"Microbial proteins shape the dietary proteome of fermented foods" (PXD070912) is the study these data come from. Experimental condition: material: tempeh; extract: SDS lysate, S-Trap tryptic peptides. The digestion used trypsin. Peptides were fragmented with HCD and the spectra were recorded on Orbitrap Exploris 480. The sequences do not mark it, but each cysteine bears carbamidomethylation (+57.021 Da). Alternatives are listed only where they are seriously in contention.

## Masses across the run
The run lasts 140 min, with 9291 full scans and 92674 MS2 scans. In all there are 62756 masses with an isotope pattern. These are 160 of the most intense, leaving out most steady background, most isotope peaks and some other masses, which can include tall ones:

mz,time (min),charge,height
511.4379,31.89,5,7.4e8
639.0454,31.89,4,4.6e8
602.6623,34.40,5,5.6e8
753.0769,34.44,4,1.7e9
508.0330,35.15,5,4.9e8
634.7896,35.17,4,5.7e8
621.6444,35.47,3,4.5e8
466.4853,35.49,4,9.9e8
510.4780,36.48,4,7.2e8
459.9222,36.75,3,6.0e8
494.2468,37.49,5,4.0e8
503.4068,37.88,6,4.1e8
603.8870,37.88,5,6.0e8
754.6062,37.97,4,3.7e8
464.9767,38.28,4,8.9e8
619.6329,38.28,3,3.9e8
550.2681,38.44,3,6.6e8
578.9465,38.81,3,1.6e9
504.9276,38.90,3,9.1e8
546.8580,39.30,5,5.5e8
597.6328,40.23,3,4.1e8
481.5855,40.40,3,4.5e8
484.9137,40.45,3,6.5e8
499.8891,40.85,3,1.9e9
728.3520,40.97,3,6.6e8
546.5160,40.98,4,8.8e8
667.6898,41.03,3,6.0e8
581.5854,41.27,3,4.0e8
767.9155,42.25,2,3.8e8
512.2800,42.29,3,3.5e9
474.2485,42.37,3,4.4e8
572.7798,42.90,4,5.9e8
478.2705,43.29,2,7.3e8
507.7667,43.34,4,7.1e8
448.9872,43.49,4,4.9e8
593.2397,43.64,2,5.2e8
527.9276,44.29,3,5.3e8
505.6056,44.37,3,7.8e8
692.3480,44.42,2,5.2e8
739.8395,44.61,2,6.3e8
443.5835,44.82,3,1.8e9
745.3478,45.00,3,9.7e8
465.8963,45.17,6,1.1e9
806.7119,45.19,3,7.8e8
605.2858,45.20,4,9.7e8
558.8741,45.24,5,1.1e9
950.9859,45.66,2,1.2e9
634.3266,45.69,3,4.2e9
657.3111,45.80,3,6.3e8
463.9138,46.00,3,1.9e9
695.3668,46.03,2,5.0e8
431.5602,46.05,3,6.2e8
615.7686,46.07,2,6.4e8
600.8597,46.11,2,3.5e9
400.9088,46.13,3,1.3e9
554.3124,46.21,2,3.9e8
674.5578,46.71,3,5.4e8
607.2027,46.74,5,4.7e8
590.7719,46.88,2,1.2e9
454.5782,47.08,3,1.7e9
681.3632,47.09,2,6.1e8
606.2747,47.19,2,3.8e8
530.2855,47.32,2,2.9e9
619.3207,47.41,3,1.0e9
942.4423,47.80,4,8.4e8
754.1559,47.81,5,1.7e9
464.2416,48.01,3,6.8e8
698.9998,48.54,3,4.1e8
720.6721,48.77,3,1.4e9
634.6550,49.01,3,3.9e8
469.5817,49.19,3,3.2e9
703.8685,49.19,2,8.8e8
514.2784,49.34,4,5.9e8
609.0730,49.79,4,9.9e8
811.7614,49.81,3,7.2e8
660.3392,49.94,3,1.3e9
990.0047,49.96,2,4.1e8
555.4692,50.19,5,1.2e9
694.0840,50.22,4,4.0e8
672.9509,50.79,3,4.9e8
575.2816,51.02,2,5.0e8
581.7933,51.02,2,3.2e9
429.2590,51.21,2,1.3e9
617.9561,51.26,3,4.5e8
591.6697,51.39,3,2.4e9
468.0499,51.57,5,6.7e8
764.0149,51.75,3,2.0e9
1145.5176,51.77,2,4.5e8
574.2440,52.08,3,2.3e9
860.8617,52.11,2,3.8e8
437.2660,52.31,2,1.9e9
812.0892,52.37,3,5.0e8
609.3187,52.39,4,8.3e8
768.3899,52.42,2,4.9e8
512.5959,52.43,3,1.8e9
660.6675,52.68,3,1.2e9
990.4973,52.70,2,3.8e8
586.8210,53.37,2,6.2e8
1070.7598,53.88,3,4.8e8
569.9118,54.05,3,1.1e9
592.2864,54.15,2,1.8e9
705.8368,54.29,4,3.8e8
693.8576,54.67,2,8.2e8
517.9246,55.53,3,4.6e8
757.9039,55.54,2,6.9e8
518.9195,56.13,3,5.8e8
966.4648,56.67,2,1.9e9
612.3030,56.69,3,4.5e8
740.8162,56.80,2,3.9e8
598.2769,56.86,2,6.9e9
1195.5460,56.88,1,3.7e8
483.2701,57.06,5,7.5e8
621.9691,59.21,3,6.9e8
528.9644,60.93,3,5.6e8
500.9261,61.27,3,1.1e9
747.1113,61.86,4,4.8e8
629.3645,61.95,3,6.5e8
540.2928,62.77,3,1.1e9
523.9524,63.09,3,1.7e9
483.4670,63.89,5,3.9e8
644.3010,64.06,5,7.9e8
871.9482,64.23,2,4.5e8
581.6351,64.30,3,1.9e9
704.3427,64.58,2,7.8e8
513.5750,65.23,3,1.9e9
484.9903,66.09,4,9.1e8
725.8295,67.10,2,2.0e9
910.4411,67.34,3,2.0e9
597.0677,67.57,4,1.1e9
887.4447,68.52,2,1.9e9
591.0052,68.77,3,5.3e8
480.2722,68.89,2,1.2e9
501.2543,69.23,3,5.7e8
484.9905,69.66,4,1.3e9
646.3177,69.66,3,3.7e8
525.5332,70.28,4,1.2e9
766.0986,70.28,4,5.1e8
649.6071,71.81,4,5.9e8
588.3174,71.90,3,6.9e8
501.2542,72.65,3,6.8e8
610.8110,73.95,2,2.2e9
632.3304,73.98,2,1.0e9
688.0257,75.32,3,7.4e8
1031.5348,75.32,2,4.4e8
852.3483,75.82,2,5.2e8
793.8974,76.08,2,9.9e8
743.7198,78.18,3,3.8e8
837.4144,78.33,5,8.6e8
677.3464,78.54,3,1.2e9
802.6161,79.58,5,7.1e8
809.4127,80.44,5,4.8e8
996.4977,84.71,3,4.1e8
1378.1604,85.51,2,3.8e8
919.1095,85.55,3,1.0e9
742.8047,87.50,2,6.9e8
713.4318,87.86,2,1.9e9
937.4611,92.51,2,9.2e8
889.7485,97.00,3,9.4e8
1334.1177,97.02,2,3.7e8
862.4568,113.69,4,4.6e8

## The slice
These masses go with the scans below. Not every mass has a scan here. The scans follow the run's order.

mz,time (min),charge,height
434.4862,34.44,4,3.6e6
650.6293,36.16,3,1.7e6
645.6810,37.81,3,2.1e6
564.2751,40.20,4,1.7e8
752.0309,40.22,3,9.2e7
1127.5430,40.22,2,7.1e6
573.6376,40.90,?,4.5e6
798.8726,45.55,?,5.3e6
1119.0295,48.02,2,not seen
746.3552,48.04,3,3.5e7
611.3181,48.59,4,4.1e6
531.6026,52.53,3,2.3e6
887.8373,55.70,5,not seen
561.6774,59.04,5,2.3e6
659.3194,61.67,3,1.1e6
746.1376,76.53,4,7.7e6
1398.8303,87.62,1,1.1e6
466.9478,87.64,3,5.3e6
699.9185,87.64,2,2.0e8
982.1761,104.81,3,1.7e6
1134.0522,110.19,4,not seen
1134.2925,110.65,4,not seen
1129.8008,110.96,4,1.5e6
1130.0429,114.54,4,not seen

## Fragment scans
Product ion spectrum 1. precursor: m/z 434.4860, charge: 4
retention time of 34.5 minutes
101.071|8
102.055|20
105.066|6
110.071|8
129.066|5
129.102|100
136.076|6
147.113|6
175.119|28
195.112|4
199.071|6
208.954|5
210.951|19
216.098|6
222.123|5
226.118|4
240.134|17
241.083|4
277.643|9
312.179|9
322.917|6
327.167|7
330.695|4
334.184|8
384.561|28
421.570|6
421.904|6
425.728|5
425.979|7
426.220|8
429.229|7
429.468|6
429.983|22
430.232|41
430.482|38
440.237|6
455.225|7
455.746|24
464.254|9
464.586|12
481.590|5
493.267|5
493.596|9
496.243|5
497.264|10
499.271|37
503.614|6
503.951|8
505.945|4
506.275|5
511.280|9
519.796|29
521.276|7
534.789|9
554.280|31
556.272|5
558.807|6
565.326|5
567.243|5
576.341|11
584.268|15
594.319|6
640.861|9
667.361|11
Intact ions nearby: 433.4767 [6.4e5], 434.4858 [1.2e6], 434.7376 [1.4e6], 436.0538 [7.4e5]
Rank 1: (pyro)-QKSQELKDKLGGQHR
Reliability: 0.99
Identified fragments: 175.119 = y1 | 312.179 = y2 | 440.237 = y3 | 497.264 = y4 | 554.280 = y5 | 277.643 = y5²⁺ | 667.361 = y6 | 334.184 = y6²⁺ | 455.746 = y8²⁺ | 519.796 = y9²⁺ | 576.341 = y10²⁺ | 384.561 = y10³⁺ | 640.861 = y11²⁺ | 499.271 = y13³⁺ | 240.134 = b2 | 327.167 = b3 | 455.225 = b4 | 584.268 = b5 | 534.789 = b9²⁺ | 511.280 = y9-NH3²⁺ | 222.123 = b2-H2O | 567.243 = b5-NH3 | 556.272 = a5 | 429.983 = prec-H2O⁴⁺ | 430.232 = prec-NH3⁴⁺ | 216.098 = internal SQ | 101.071 = immonium Q | 102.055 = immonium E | 110.071 = immonium H | 430.482 = prec-NH3⁴⁺ M+1

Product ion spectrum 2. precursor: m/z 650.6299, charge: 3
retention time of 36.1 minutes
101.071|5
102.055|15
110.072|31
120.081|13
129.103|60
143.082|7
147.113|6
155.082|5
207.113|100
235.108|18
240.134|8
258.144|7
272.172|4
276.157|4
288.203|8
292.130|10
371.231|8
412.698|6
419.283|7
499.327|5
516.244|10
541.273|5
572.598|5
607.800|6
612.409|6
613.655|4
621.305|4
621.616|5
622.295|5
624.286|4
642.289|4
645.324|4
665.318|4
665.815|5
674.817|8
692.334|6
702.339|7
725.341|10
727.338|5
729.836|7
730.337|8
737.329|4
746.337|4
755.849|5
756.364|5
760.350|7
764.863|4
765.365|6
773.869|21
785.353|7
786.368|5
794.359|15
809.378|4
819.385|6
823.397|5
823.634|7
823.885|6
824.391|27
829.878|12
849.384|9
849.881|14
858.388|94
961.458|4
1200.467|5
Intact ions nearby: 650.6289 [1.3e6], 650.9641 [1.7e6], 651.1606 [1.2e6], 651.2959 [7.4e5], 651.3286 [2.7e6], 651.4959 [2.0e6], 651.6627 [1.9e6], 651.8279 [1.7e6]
Rank 1: SFGAEEDHEKQATQNMK
Reliability: 0.99
Identified fragments: 147.113 = y1 | 621.305 = y5 | 692.334 = y6 | 607.800 = y10²⁺ | 665.318 = y11²⁺ | 729.836 = y12²⁺ | 794.359 = y13²⁺ | 829.878 = y14²⁺ | 858.388 = y15²⁺ | 572.598 = y15³⁺ | 621.616 = y16³⁺ | 235.108 = b2 | 292.130 = b3 | 129.103 = y1-H2O | 785.353 = y13-H2O²⁺ | 849.384 = y15-H2O²⁺ | 849.881 = y15-NH3²⁺ | 207.113 = a2 | 240.134 = internal EK-H2O | 258.144 = internal EK | 101.071 = immonium Q | 102.055 = immonium E | 110.072 = immonium H | 120.081 = immonium F | 665.815 = y11²⁺ M+1 | 730.337 = y12²⁺ M+1

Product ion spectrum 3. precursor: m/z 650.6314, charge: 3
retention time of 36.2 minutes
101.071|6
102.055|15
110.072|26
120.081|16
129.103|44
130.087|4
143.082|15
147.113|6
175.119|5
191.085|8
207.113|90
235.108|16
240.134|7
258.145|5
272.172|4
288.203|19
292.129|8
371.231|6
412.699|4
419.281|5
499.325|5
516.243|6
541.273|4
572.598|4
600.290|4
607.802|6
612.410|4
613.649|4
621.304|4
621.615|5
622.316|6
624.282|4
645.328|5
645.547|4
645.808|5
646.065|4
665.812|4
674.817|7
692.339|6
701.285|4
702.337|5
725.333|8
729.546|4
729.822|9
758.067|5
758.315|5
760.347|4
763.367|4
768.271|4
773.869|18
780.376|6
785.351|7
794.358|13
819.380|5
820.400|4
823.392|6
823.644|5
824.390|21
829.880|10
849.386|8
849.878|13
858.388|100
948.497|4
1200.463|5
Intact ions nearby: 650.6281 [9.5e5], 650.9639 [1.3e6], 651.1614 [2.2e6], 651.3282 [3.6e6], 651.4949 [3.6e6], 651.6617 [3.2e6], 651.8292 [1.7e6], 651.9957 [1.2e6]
Same precursor as scan 2 and at about the same time. Shared peaks include that scan's y5, y6, y10²⁺, y13²⁺, y14²⁺, y15²⁺, y15³⁺ and y16³⁺.
Rank 1: SFGAEEDHEKQATQNMK
Reliability: 0.99
Identified fragments: 147.113 = y1 | 621.304 = y5 | 692.339 = y6 | 820.400 = y7 | 948.497 = y8 | 607.802 = y10²⁺ | 794.358 = y13²⁺ | 829.880 = y14²⁺ | 858.388 = y15²⁺ | 572.598 = y15³⁺ | 621.615 = y16³⁺ | 235.108 = b2 | 292.129 = b3 | 129.103 = y1-H2O | 130.087 = y1-NH3 | 785.351 = y13-H2O²⁺ | 849.386 = y15-H2O²⁺ | 849.878 = y15-NH3²⁺ | 207.113 = a2 | 240.134 = internal EK-H2O | 258.145 = internal EK | 101.071 = immonium Q | 102.055 = immonium E | 110.072 = immonium H | 120.081 = immonium F

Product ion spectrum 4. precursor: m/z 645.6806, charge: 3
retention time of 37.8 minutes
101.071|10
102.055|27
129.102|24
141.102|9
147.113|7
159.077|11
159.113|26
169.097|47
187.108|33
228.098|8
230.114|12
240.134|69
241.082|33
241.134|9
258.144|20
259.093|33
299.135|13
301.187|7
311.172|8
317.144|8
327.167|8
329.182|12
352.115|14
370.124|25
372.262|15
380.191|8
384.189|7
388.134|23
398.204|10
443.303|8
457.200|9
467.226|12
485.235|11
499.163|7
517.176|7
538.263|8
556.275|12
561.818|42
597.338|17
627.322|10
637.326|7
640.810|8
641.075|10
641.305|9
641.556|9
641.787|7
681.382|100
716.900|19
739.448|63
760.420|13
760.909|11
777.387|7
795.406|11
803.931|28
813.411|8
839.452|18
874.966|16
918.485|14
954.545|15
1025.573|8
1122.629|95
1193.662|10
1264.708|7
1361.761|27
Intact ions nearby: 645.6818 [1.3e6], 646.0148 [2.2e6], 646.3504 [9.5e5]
Rank 1: VSAASSAPAAPASQPAQAPKK
Reliability: 0.99
Identified fragments: 147.113 = y1 | 372.262 = y3 | 443.303 = y4 | 739.448 = y7 | 954.545 = y9 | 1025.573 = y10 | 1122.629 = y11 | 561.818 = y11²⁺ | 1193.662 = y12 | 597.338 = y12²⁺ | 1264.708 = y13 | 1361.761 = y14 | 681.382 = y14²⁺ | 716.900 = y15²⁺ | 760.420 = y16²⁺ | 803.931 = y17²⁺ | 839.452 = y18²⁺ | 874.966 = y19²⁺ | 918.485 = y20²⁺ | 187.108 = b2 | 258.144 = b3 | 329.182 = b4 | 813.411 = b10 | 129.102 = y1-H2O | 169.097 = b2-H2O | 240.134 = b3-H2O | 311.172 = b4-H2O | 398.204 = b5-H2O | 485.235 = b6-H2O | 556.275 = b7-H2O | 795.406 = b10-H2O | 159.113 = a2 | 301.187 = a4 | 159.077 = internal SA | 230.114 = internal SAA | 317.144 = internal SAAS | 327.167 = internal SAPA | 384.189 = internal PASQ | 101.071 = immonium Q

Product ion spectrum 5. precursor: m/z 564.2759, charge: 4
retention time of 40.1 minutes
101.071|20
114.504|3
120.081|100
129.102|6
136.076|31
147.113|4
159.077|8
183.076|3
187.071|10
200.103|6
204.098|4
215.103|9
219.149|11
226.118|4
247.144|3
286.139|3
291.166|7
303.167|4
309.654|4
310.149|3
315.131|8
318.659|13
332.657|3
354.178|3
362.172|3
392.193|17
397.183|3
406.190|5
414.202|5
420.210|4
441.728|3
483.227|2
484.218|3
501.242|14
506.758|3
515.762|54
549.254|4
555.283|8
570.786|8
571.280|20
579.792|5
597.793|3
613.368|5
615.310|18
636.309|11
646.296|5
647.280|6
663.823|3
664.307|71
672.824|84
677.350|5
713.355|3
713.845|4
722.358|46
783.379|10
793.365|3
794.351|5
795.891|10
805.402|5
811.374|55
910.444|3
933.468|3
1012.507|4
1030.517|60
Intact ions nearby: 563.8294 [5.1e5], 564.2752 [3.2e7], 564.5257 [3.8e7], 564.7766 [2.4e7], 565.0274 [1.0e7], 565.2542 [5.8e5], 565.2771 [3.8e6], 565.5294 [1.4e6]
Rank 1: QRESYFVDAQPQQKEEGSK
Reliability: 0.99
Identified fragments: 147.113 = y1 | 291.166 = y3 | 420.210 = y4 | 549.254 = y5 | 677.350 = y6 | 805.402 = y7 | 933.468 = y8 | 1030.517 = y9 | 515.762 = y9²⁺ | 579.792 = y10²⁺ | 615.310 = y11²⁺ | 672.824 = y12²⁺ | 722.358 = y13²⁺ | 795.891 = y14²⁺ | 501.242 = b4 | 664.307 = b5 | 332.657 = b5²⁺ | 811.374 = b6 | 406.190 = b6²⁺ | 910.444 = b7 | 129.102 = y1-H2O | 1012.507 = y9-H2O | 506.758 = y9-H2O²⁺ | 570.786 = y10-H2O²⁺ | 571.280 = y10-NH3²⁺ | 663.823 = y12-H2O²⁺ | 713.355 = y13-H2O²⁺ | 713.845 = y13-NH3²⁺ | 397.183 = b3-NH3 | 483.227 = b4-H2O | 484.218 = b4-NH3 | 646.296 = b5-H2O | 647.280 = b5-NH3 | 793.365 = b6-H2O | 794.351 = b6-NH3 | 101.071 = a1 | 636.309 = a5 | 783.379 = a6 | 159.077 = internal DA-CO | 187.071 = internal DA | 200.103 = internal AQ | 215.103 = internal VD | 219.149 = internal FV-CO | 226.118 = internal QP | 247.144 = internal FV | 286.139 = internal VDA | 315.131 = internal DAQ | 354.178 = internal QPQ | 362.172 = internal FVD | 120.081 = immonium F | 136.076 = immonium Y

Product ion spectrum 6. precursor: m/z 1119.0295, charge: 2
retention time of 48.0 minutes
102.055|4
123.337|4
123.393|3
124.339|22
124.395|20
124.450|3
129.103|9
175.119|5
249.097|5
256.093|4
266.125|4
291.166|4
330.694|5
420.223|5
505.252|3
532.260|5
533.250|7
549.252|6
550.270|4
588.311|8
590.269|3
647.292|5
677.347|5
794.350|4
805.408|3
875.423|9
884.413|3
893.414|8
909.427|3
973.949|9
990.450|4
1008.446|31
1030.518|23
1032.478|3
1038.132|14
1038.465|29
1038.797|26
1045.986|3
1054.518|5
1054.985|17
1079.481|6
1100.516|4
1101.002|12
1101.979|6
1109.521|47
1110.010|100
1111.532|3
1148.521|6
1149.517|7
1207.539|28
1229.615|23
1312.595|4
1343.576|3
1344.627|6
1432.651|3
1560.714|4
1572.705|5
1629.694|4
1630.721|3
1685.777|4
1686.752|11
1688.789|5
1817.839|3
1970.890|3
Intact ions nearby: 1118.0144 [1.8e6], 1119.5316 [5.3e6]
Relative to scan 5, the neutral mass is about 17.03 Da lighter. Recurring here: scan 5's y3, y5, y6, y7 and y9. Moved by the same mass: scan 5's b6 to 794.350, b7 to 893.414.
Rank 1: (pyro)-QRESYFVDAQPQQKEEGSK
Reliability: 0.99
Identified fragments: 291.166 = y3 | 549.252 = y5 | 677.347 = y6 | 805.408 = y7 | 1030.518 = y9 | 1229.615 = y11 | 1344.627 = y12 | 794.350 = b6 | 893.414 = b7 | 1008.446 = b8 | 1079.481 = b9 | 1207.539 = b10 | 1432.651 = b12 | 1560.714 = b13 | 1688.789 = b14 | 1817.839 = b15 | 909.427 = b15²⁺ | 973.949 = b16²⁺ | 1045.986 = b18²⁺ | 129.103 = y1-H2O | 1054.518 = y18-H2O²⁺ | 102.055 = immonium E

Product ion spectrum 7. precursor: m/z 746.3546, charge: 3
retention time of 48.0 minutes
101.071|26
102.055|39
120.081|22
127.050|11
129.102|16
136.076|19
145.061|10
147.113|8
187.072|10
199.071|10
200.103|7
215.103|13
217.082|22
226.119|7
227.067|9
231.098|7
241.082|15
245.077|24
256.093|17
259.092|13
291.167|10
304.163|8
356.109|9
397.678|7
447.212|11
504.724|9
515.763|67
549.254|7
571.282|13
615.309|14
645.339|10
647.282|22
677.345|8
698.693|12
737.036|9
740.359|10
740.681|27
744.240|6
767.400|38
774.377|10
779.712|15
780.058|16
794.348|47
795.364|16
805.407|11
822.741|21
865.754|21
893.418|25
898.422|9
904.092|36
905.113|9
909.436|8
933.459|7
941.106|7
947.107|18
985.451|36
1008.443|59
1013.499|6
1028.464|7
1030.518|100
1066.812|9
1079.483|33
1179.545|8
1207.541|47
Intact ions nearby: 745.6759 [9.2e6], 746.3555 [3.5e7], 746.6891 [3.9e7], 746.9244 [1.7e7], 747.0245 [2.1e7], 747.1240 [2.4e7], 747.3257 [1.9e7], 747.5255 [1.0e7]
Same neutral mass as scan 6, at another charge and at about the same time. The peaks in common include scan 6's b9, b10, b15²⁺, y3, y5, y6, y7 and y9.
Rank 1: (pyro)-QRESYFVDAQPQQKEEGSK
Reliability: 0.99
Identified fragments: 147.113 = y1 | 291.167 = y3 | 549.254 = y5 | 677.345 = y6 | 805.407 = y7 | 933.459 = y8 | 1030.518 = y9 | 515.763 = y9²⁺ | 615.309 = y11²⁺ | 647.282 = b5 | 794.348 = b6 | 397.678 = b6²⁺ | 893.418 = b7 | 447.212 = b7²⁺ | 1008.443 = b8 | 504.724 = b8²⁺ | 1079.483 = b9 | 1207.541 = b10 | 909.436 = b15²⁺ | 129.102 = y1-H2O | 1013.499 = y9-NH3 | 571.282 = y10-NH3²⁺ | 1179.545 = a10 | 740.359 = prec-H2O³⁺ | 740.681 = prec-NH3³⁺ | 127.050 = internal GS-H2O | 145.061 = internal GS | 187.072 = internal DA | 199.071 = internal ES-H2O | 200.103 = internal AQ | 215.103 = internal VD | 217.082 = internal ES | 226.119 = internal QP | 231.098 = internal EE-CO | 241.082 = internal EE-H2O | 259.092 = internal EE | 101.071 = immonium Q | 102.055 = immonium E | 120.081 = immonium F | 136.076 = immonium Y

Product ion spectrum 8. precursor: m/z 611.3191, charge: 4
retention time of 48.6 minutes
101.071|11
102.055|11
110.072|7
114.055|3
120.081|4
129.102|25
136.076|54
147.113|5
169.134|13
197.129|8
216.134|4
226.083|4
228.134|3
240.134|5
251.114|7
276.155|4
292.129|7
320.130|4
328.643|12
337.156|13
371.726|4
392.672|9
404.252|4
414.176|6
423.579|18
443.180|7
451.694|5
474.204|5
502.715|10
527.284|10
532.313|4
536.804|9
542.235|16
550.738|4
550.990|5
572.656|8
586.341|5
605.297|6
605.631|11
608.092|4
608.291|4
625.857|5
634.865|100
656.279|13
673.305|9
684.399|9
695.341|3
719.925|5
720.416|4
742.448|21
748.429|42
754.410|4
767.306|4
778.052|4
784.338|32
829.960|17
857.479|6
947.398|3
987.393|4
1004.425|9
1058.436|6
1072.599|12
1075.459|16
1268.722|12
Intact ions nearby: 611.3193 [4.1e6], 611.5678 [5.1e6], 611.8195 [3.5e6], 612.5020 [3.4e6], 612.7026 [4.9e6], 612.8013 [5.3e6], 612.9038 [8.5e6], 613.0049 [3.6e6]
Rank 1: (ac)-AHYQNQYGAVPVSKDPIQKEK
Reliability: 0.99
Identified fragments: 147.113 = y1 | 276.155 = y2 | 404.252 = y3 | 532.313 = y4 | 742.448 = y6 | 371.726 = y6²⁺ | 857.479 = y7 | 1072.599 = y9 | 536.804 = y9²⁺ | 586.341 = y10²⁺ | 1268.722 = y11 | 634.865 = y11²⁺ | 423.579 = y11³⁺ | 684.399 = y12²⁺ | 748.429 = y14²⁺ | 829.960 = y15²⁺ | 114.055 = b1 | 251.114 = b2 | 414.176 = b3 | 542.235 = b4 | 656.279 = b5 | 328.643 = b5²⁺ | 784.338 = b6 | 392.672 = b6²⁺ | 947.398 = b7 | 474.204 = b7²⁺ | 1004.425 = b8 | 502.715 = b8²⁺ | 1075.459 = b9 | 129.102 = y1-H2O | 625.857 = y11-H2O²⁺ | 320.130 = b5-NH3²⁺ | 767.306 = b6-NH3 | 987.393 = b8-NH3 | 1058.436 = b9-NH3 | 169.134 = internal VP-CO | 197.129 = internal VP | 216.134 = internal SK | 228.134 = internal GAV | 292.129 = internal YQ | 527.284 = internal PVSKD | 101.071 = immonium Q | 102.055 = immonium E | 110.072 = immonium H | 136.076 = immonium Y

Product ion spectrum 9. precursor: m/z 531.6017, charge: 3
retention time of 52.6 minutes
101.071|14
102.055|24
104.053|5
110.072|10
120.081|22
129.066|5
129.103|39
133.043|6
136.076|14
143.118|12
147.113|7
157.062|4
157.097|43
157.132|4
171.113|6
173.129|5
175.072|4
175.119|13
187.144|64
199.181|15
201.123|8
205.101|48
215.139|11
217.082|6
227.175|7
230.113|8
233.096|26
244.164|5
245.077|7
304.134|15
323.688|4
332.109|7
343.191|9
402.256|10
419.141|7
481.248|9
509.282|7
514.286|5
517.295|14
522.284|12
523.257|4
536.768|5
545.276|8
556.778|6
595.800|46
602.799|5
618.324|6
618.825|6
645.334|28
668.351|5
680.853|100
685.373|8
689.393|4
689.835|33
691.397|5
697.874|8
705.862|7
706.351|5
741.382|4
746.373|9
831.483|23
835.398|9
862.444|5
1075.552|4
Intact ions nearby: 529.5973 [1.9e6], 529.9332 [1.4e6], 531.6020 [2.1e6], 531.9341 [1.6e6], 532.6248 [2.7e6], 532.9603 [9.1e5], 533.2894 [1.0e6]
Rank 1: TMAVTQFEPADARR
Reliability: 0.99
Identified fragments: 175.119 = y1 | 402.256 = y3 | 685.373 = y6 | 343.191 = y6²⁺ | 481.248 = y8²⁺ | 545.276 = y9²⁺ | 595.800 = y10²⁺ | 645.334 = y11²⁺ | 680.853 = y12²⁺ | 746.373 = y13²⁺ | 233.096 = b2 | 304.134 = b3 | 668.351 = y6-NH3 | 536.768 = y9-NH3²⁺ | 205.101 = a2 | 143.118 = internal AV-CO | 171.113 = internal AV | 173.129 = internal VT-CO | 201.123 = internal VT | 230.113 = internal TQ | 101.071 = immonium Q | 102.055 = immonium E | 104.053 = immonium M | 120.081 = immonium F

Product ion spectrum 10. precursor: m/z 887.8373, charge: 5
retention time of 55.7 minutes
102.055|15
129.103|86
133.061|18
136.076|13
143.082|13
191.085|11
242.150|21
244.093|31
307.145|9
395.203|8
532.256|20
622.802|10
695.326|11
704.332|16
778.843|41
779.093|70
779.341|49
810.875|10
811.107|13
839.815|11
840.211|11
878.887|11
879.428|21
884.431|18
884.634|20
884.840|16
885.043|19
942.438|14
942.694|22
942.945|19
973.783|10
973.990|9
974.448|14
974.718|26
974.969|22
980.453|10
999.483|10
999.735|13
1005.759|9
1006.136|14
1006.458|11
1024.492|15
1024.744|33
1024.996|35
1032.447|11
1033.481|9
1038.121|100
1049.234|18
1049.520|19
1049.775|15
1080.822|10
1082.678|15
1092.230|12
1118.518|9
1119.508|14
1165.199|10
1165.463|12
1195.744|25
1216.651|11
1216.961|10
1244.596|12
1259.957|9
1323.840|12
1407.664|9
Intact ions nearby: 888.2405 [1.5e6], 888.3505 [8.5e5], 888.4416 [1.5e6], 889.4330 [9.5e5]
Rank 1: GAIVTVKGGLSVIKPPTDEQQQRPQEEEEEEEDEKPQCK
Reliability: 0.60
Identified fragments: 307.145 = y2 | 532.256 = y4 | 395.203 = y6²⁺ | 1033.481 = y8 | 1005.759 = y24³⁺ | 1038.121 = y25³⁺ | 1080.822 = y26³⁺ | 1118.518 = y27³⁺ | 242.150 = b3 | 1082.678 = b12 | 1195.744 = b13 | 1323.840 = b14 | 129.103 = y1-H2O | 884.431 = prec-NH3⁵⁺ | 102.055 = immonium E | 884.634 = prec-NH3⁵⁺ M+1 | 884.840 = prec-NH3⁵⁺ M+2 | 885.043 = prec-NH3⁵⁺ M+3

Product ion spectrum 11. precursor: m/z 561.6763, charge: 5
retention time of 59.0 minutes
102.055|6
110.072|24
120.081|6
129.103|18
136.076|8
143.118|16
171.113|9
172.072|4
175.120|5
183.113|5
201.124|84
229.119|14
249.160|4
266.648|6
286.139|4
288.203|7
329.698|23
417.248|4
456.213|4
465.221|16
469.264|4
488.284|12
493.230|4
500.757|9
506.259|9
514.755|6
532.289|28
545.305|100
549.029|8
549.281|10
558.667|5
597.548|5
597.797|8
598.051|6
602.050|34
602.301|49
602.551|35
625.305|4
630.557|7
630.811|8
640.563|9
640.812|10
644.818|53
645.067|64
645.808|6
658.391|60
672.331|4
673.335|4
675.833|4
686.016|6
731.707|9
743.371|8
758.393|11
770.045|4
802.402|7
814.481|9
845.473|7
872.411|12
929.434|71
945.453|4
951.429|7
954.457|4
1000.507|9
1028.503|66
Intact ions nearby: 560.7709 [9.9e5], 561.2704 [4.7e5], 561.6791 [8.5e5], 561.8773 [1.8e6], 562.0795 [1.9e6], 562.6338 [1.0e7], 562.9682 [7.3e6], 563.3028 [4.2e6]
Rank 1: DLGNPDHGENFARPILGGSSTHPYPR
Reliability: 0.35
Identified fragments: 175.120 = y1 | 532.289 = y4 | 266.648 = y4²⁺ | 1028.503 = y19²⁺ | 686.016 = y19³⁺ | 731.707 = y20³⁺ | 770.045 = y21³⁺ | 802.402 = y22³⁺ | 229.119 = b2 | 286.139 = b3 | 201.124 = a2 | 102.055 = immonium E | 110.072 = immonium H | 120.081 = immonium F | 136.076 = immonium Y

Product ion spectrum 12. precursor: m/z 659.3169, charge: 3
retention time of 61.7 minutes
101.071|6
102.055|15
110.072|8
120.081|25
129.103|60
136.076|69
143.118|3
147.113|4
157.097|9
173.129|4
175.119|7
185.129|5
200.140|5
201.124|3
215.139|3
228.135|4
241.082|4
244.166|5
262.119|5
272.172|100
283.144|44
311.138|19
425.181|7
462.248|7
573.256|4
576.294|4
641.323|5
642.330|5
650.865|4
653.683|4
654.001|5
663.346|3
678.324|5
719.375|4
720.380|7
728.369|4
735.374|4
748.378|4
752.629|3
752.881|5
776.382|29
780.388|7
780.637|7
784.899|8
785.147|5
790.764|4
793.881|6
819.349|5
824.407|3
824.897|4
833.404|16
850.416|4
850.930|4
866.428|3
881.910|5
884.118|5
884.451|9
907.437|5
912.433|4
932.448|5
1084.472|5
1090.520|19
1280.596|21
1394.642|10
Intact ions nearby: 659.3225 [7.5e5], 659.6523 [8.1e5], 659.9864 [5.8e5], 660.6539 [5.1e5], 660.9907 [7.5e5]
Rank 1: YFNPVGAHPSGYIGEDPR
Reliability: 0.90
Identified fragments: 175.119 = y1 | 272.172 = y2 | 573.256 = y5 | 1090.520 = y10 | 776.382 = y15²⁺ | 833.404 = y16²⁺ | 311.138 = b2 | 425.181 = b3 | 678.324 = b6 | 1280.596 = y12-H2O | 824.407 = y16-H2O²⁺ | 824.897 = y16-NH3²⁺ | 283.144 = a2 | 129.103 = internal VG-CO | 157.097 = internal VG | 228.135 = internal VGA | 262.119 = internal FN | 462.248 = internal PVGAH | 102.055 = immonium E | 110.072 = immonium H | 120.081 = immonium F | 136.076 = immonium Y

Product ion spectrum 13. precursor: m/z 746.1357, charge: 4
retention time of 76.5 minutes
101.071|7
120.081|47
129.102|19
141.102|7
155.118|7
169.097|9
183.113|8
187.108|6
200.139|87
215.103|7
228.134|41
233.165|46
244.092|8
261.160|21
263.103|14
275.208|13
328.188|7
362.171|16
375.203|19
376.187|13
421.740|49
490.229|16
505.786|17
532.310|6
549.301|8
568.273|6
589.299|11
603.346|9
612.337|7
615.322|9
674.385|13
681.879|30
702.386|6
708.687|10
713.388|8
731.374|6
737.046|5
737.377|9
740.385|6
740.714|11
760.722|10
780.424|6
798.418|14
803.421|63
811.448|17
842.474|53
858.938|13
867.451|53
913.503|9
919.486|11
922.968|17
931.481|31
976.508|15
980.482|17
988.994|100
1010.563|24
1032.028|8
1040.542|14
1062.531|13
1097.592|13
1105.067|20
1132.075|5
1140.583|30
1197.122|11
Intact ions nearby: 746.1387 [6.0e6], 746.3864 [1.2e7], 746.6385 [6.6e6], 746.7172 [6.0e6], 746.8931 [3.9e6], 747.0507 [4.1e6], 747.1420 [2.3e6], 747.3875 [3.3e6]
Rank 1: ITSPQFSSAVVSHRTLSNDHLHFTNGK at M+1
Reliability: 0.35
Could also be: ITSPQFSSAVVSHRTLSNDHLHFTN(deam)GK 0.15; ITSPQFSSAVVSHRTLSN(deam)DHLHFTNGK 0.05
Identified fragments under the best match: 740.714 = y20³⁺ | 129.102 = y1-H2O | 187.108 = y2-NH3 | 798.418 = y7-H2O | 740.385 = b14-H2O²⁺ | 101.071 = immonium Q | 120.081 = immonium F

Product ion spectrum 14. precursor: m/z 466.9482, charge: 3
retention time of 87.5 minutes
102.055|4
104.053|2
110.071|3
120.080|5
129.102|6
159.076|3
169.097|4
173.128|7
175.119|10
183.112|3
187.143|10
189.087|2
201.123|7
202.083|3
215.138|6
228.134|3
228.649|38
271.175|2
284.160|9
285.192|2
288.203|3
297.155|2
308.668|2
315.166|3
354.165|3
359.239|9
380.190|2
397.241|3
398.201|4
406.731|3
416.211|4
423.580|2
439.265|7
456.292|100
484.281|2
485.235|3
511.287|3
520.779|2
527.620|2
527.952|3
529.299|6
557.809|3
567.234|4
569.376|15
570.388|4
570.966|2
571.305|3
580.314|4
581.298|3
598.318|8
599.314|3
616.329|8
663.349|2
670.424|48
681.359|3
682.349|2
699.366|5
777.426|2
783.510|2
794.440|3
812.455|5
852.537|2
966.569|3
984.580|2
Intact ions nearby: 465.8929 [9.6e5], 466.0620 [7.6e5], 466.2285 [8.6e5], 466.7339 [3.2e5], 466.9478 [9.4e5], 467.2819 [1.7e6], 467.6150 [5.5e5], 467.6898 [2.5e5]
Rank 1: ISTLNSLTLPALR
Reliability: 0.99
Identified fragments: 175.119 = y1 | 288.203 = y2 | 359.239 = y3 | 456.292 = y4 | 228.649 = y4²⁺ | 569.376 = y5 | 285.192 = y5²⁺ | 670.424 = y6 | 783.510 = y7 | 984.580 = y9 | 201.123 = b2 | 529.299 = b5 | 616.329 = b6 | 271.175 = y2-NH3 | 439.265 = y4-NH3 | 852.537 = y8-H2O | 966.569 = y9-H2O | 484.281 = y9-NH3²⁺ | 183.112 = b2-H2O | 284.160 = b3-H2O | 397.241 = b4-H2O | 511.287 = b5-H2O | 598.318 = b6-H2O | 812.455 = b8-H2O | 173.128 = a2 | 169.097 = internal PA | 187.143 = internal TL-CO | 189.087 = internal ST | 202.083 = internal NS | 215.138 = internal TL | 228.134 = internal LN | 297.155 = internal LNS-H2O | 315.166 = internal LNS | 416.211 = internal STLN

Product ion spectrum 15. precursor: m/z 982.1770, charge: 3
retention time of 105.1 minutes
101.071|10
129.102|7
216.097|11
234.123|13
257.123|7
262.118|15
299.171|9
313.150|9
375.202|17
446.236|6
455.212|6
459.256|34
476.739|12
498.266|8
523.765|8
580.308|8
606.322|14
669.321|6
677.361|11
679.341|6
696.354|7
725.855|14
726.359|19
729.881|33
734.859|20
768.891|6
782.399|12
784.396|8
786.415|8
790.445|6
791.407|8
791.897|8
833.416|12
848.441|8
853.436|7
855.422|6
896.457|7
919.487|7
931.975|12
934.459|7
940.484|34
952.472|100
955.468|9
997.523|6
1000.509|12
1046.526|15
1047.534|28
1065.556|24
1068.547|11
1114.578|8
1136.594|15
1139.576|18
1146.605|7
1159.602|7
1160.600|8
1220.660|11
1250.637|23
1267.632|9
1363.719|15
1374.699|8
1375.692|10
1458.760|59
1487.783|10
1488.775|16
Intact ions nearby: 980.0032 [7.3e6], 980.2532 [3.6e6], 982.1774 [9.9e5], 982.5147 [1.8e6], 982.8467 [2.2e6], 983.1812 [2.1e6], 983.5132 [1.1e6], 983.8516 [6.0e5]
Rank 1: TNDRPSIGNLAGANSLLNALPEEVIQHT
Reliability: 0.99
Identified fragments: 257.123 = y2 | 498.266 = y4 | 299.171 = y5²⁺ | 855.422 = y7 | 952.472 = y8 | 476.739 = y8²⁺ | 1065.556 = y9 | 1136.594 = y10 | 1250.637 = y11 | 1363.719 = y12 | 216.097 = b2 | 784.396 = b7 | 955.468 = b9 | 1068.547 = b10 | 1139.576 = b11 | 1267.632 = b13 | 734.859 = b15²⁺ | 791.407 = b16²⁺ | 940.484 = b19²⁺ | 580.308 = y5-NH3 | 934.459 = y8-H2O | 1047.534 = y9-H2O | 1220.660 = y24-H2O²⁺ | 725.855 = b15-H2O²⁺ | 782.399 = b16-H2O²⁺ | 896.457 = b18-NH3²⁺ | 931.975 = b19-NH3²⁺ | 455.212 = internal PEEV | 696.354 = internal PEEVIQ | 101.071 = immonium Q | 726.359 = b15-H2O²⁺ M+1

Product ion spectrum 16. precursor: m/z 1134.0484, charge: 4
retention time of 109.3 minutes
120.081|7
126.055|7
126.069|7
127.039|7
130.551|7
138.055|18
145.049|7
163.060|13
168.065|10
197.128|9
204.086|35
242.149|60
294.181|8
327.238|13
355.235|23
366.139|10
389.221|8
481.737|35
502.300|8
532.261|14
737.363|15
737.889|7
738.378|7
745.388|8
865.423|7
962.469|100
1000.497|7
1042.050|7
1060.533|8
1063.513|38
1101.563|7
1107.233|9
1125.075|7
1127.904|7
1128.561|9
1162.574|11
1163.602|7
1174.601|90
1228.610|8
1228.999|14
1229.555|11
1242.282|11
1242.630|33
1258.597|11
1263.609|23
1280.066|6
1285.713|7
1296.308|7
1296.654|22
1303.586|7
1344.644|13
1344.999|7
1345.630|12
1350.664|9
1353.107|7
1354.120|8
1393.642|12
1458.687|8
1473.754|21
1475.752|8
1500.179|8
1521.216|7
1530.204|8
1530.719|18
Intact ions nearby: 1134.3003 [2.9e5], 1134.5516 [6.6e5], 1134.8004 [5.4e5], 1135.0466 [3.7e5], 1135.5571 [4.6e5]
Rank 1: GALIFGDAPNNM(ox)QQFHNQDIFHDLAFTPLTVTPQGEYNVR at M+1
Reliability: 0.50
Could also be: GALIFGDAPNNM(ox)QQFHN(deam)QDIFHDLAFTPLTVTPQGEYNVR 0.10; GALIFGDAPN(deam)NM(ox)QQFHNQDIFHDLAFTPLTVTPQGEYNVR 0.10; GALIFGDAPNN(deam)M(ox)QQFHNQDIFHDLAFTPLTVTPQGEYNVR 0.10
Identified fragments under the best match: 737.363 = y6 | 865.423 = y7 | 962.469 = y8 | 481.737 = y8²⁺ | 1063.513 = y9 | 532.261 = y9²⁺ | 1162.574 = y10 | 1263.609 = y11 | 1473.754 = y13 | 242.149 = b3 | 355.235 = b4 | 502.300 = b5 | 745.388 = b8 | 1345.630 = b13 | 1530.204 = b27²⁺ | 1521.216 = b27-H2O²⁺ | 327.238 = a4 | 120.081 = immonium F

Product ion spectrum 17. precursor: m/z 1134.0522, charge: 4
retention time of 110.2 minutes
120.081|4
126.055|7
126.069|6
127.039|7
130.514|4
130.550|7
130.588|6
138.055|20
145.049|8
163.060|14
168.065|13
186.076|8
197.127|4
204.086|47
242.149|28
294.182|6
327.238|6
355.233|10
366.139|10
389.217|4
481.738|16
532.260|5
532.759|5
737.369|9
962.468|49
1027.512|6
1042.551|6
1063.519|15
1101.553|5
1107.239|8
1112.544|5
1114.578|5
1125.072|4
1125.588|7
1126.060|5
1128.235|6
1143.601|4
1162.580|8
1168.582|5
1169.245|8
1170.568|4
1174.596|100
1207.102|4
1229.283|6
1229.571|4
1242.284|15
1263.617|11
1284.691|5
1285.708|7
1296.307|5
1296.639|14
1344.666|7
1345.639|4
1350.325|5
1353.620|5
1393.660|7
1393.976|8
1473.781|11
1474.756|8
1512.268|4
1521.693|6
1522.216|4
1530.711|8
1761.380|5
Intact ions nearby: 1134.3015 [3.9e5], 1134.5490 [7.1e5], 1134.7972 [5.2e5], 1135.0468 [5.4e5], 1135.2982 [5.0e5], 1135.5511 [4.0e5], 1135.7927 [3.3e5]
Rank 1: GALIFGDAPNNM(ox)QQFHNQDIFHDLAFTPLTVTPQGEYNVR at M+1
Reliability: 0.35
Could also be: GALIFGDAPNNM(ox)QQFHN(deam)QDIFHDLAFTPLTVTPQGEYNVR 0.05; GALIFGDAPN(deam)NM(ox)QQFHNQDIFHDLAFTPLTVTPQGEYNVR 0.05
Identified fragments under the best match: 737.369 = y6 | 962.468 = y8 | 481.738 = y8²⁺ | 1063.519 = y9 | 532.260 = y9²⁺ | 1162.580 = y10 | 1263.617 = y11 | 1473.781 = y13 | 242.149 = b3 | 355.233 = b4 | 1345.639 = b13 | 1521.693 = b27-NH3²⁺ | 327.238 = a4 | 120.081 = immonium F | 532.759 = y9²⁺ M+1

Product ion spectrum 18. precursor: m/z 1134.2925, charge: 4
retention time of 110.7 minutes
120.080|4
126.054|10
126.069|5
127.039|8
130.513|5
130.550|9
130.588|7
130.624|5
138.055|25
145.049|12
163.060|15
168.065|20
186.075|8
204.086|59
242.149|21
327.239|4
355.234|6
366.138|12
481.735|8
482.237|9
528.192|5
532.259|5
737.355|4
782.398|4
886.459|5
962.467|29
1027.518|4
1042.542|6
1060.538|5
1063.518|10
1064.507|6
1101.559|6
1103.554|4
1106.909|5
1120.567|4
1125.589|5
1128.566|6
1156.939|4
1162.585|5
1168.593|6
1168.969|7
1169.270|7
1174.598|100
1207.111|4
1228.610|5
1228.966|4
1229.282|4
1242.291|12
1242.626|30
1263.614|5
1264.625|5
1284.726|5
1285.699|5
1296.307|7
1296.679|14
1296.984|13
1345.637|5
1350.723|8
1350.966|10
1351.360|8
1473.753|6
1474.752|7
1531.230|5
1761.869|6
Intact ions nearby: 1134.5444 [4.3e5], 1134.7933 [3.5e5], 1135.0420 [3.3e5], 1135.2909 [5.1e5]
Rank 1: GALIFGDAPNNM(ox)QQFHN(deam)Q(deam)DIFHDLAFTPLTVTPQGEYNVR
Reliability: 0.10
Could also be: GALIFGDAPNNM(ox)QQFHN(deam)QDIFHDLAFTPLTVTPQGEYNVR at M+1 0.10; GALIFGDAPN(deam)NM(ox)QQFHN(deam)QDIFHDLAFTPLTVTPQGEYNVR 0.10; GALIFGDAPN(deam)N(deam)M(ox)QQFHNQDIFHDLAFTPLTVTPQGEYNVR 0.10
Identified fragments under the best match: 737.355 = y6 | 962.467 = y8 | 481.735 = y8²⁺ | 1063.518 = y9 | 532.259 = y9²⁺ | 1162.585 = y10 | 1263.614 = y11 | 1473.753 = y13 | 1531.230 = y26²⁺ | 242.149 = b3 | 355.234 = b4 | 1345.637 = b13 | 327.239 = a4 | 120.080 = immonium F | 482.237 = y8²⁺ M+1 | 1264.625 = y11 M+1 | 1474.752 = y13 M+1

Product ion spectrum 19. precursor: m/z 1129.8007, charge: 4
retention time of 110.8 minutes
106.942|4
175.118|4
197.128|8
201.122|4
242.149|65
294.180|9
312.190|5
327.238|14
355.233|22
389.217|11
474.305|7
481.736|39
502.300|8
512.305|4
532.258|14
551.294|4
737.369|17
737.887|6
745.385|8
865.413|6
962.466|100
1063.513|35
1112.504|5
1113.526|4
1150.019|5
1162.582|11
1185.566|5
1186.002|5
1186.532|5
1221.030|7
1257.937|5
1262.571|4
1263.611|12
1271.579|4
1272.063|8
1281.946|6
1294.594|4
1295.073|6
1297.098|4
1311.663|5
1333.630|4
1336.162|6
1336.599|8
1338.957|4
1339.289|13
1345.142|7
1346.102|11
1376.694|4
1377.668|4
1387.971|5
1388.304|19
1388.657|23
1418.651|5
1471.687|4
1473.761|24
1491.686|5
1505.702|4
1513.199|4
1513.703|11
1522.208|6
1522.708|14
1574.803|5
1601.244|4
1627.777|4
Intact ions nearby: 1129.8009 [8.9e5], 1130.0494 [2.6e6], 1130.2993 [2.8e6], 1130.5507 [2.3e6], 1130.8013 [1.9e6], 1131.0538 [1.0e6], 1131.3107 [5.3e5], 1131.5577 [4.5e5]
Rank 1: GALIFGDAPNNMQQFHNQDIFHDLAFTPLTVTPQGEYNVR
Reliability: 0.90
Identified fragments: 175.118 = y1 | 551.294 = y4 | 865.413 = y7 | 962.466 = y8 | 481.736 = y8²⁺ | 1063.513 = y9 | 532.258 = y9²⁺ | 1162.582 = y10 | 1473.761 = y13 | 1574.803 = y14 | 1257.937 = y32³⁺ | 1338.957 = y35³⁺ | 1387.971 = y36³⁺ | 242.149 = b3 | 355.233 = b4 | 502.300 = b5 | 745.385 = b8 | 1471.687 = b26²⁺ | 1522.208 = b27²⁺ | 1185.566 = b32³⁺ | 1513.199 = b27-H2O²⁺ | 1513.703 = b27-NH3²⁺ | 327.238 = a4 | 474.305 = a5 | 201.122 = internal TV | 294.180 = internal TPL-H2O | 312.190 = internal TPL | 512.305 = internal PLTVT | 1339.289 = y35³⁺ M+1 | 1388.304 = y36³⁺ M+1 | 1522.708 = b27²⁺ M+1

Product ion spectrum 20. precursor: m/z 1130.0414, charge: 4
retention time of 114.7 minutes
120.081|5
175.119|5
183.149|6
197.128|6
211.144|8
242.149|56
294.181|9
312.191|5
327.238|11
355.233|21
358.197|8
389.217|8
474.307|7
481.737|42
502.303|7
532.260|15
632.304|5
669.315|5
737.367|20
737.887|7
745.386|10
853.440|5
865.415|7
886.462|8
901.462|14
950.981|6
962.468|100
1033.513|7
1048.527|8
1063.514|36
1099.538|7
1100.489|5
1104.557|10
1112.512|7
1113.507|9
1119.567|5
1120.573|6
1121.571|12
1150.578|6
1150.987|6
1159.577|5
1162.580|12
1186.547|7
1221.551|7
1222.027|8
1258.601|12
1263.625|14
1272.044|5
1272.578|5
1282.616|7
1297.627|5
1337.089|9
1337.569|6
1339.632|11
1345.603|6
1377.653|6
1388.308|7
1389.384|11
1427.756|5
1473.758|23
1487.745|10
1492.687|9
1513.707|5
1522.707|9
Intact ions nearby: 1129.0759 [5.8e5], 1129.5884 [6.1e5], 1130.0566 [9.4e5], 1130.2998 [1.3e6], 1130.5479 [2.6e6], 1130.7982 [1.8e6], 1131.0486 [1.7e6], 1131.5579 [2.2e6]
Rank 1: GALIFGDAPNN(deam)MQQFHNQDIFHDLAFTPLTVTPQGEYNVR
Reliability: 0.20
Could also be: GALIFGDAPN(deam)NMQQFHNQDIFHDLAFTPLTVTPQGEYNVR 0.20; GALIFGDAPNNMQQFHN(deam)QDIFHDLAFTPLTVTPQGEYNVR 0.20; GALIFGDAPNNMQ(deam)QFHNQDIFHDLAFTPLTVTPQGEYNVR 0.05
These differ only in where the modification sits.
Identified fragments under the best match: 175.119 = y1 | 865.415 = y7 | 962.468 = y8 | 481.737 = y8²⁺ | 1063.514 = y9 | 532.260 = y9²⁺ | 1162.580 = y10 | 1263.625 = y11 | 1473.758 = y13 | 1388.308 = y36³⁺ | 242.149 = b3 | 355.233 = b4 | 502.303 = b5 | 745.386 = b8 | 1522.707 = b27²⁺ | 1513.707 = b27-H2O²⁺ | 327.238 = a4 | 474.307 = a5 | 183.149 = internal PL-CO | 211.144 = internal PL | 294.181 = internal TPL-H2O | 312.191 = internal TPL | 120.081 = immonium F

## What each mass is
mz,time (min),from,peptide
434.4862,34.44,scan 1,(pyro)-QKSQELKDKLGGQHR
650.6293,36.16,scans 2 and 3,SFGAEEDHEKQATQNMK
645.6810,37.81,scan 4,VSAASSAPAAPASQPAQAPKK
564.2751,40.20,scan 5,QRESYFVDAQPQQKEEGSK
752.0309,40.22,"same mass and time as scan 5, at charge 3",QRESYFVDAQPQQKEEGSK
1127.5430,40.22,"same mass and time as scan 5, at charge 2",QRESYFVDAQPQQKEEGSK
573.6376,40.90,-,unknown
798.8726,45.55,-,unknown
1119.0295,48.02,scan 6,(pyro)-QRESYFVDAQPQQKEEGSK
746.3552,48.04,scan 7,(pyro)-QRESYFVDAQPQQKEEGSK
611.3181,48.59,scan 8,(ac)-AHYQNQYGAVPVSKDPIQKEK
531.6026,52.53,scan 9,TMAVTQFEPADARR
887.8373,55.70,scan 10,GAIVTVKGGLSVIKPPTDEQQQRPQEEEEEEEDEKPQCK (uncertain)
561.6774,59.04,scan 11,DLGNPDHGENFARPILGGSSTHPYPR (only a guess)
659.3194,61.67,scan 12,YFNPVGAHPSGYIGEDPR
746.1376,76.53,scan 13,ITSPQFSSAVVSHRTLSNDHLHFTNGK at M+1 (only a guess)
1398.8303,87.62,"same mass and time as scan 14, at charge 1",ISTLNSLTLPALR
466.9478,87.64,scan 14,ISTLNSLTLPALR
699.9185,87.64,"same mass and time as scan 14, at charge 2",ISTLNSLTLPALR
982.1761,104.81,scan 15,TNDRPSIGNLAGANSLLNALPEEVIQHT
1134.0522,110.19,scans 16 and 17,GALIFGDAPNNM(ox)QQFHNQDIFHDLAFTPLTVTPQGEYNVR at M+1 (uncertain)
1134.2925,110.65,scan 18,GALIFGDAPNNM(ox)QQFHN(deam)Q(deam)DIFHDLAFTPLTVTPQGEYNVR (only a guess)
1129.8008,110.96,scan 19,GALIFGDAPNNMQQFHNQDIFHDLAFTPLTVTPQGEYNVR
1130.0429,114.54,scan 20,GALIFGDAPNN(deam)MQQFHNQDIFHDLAFTPLTVTPQGEYNVR (only a guess)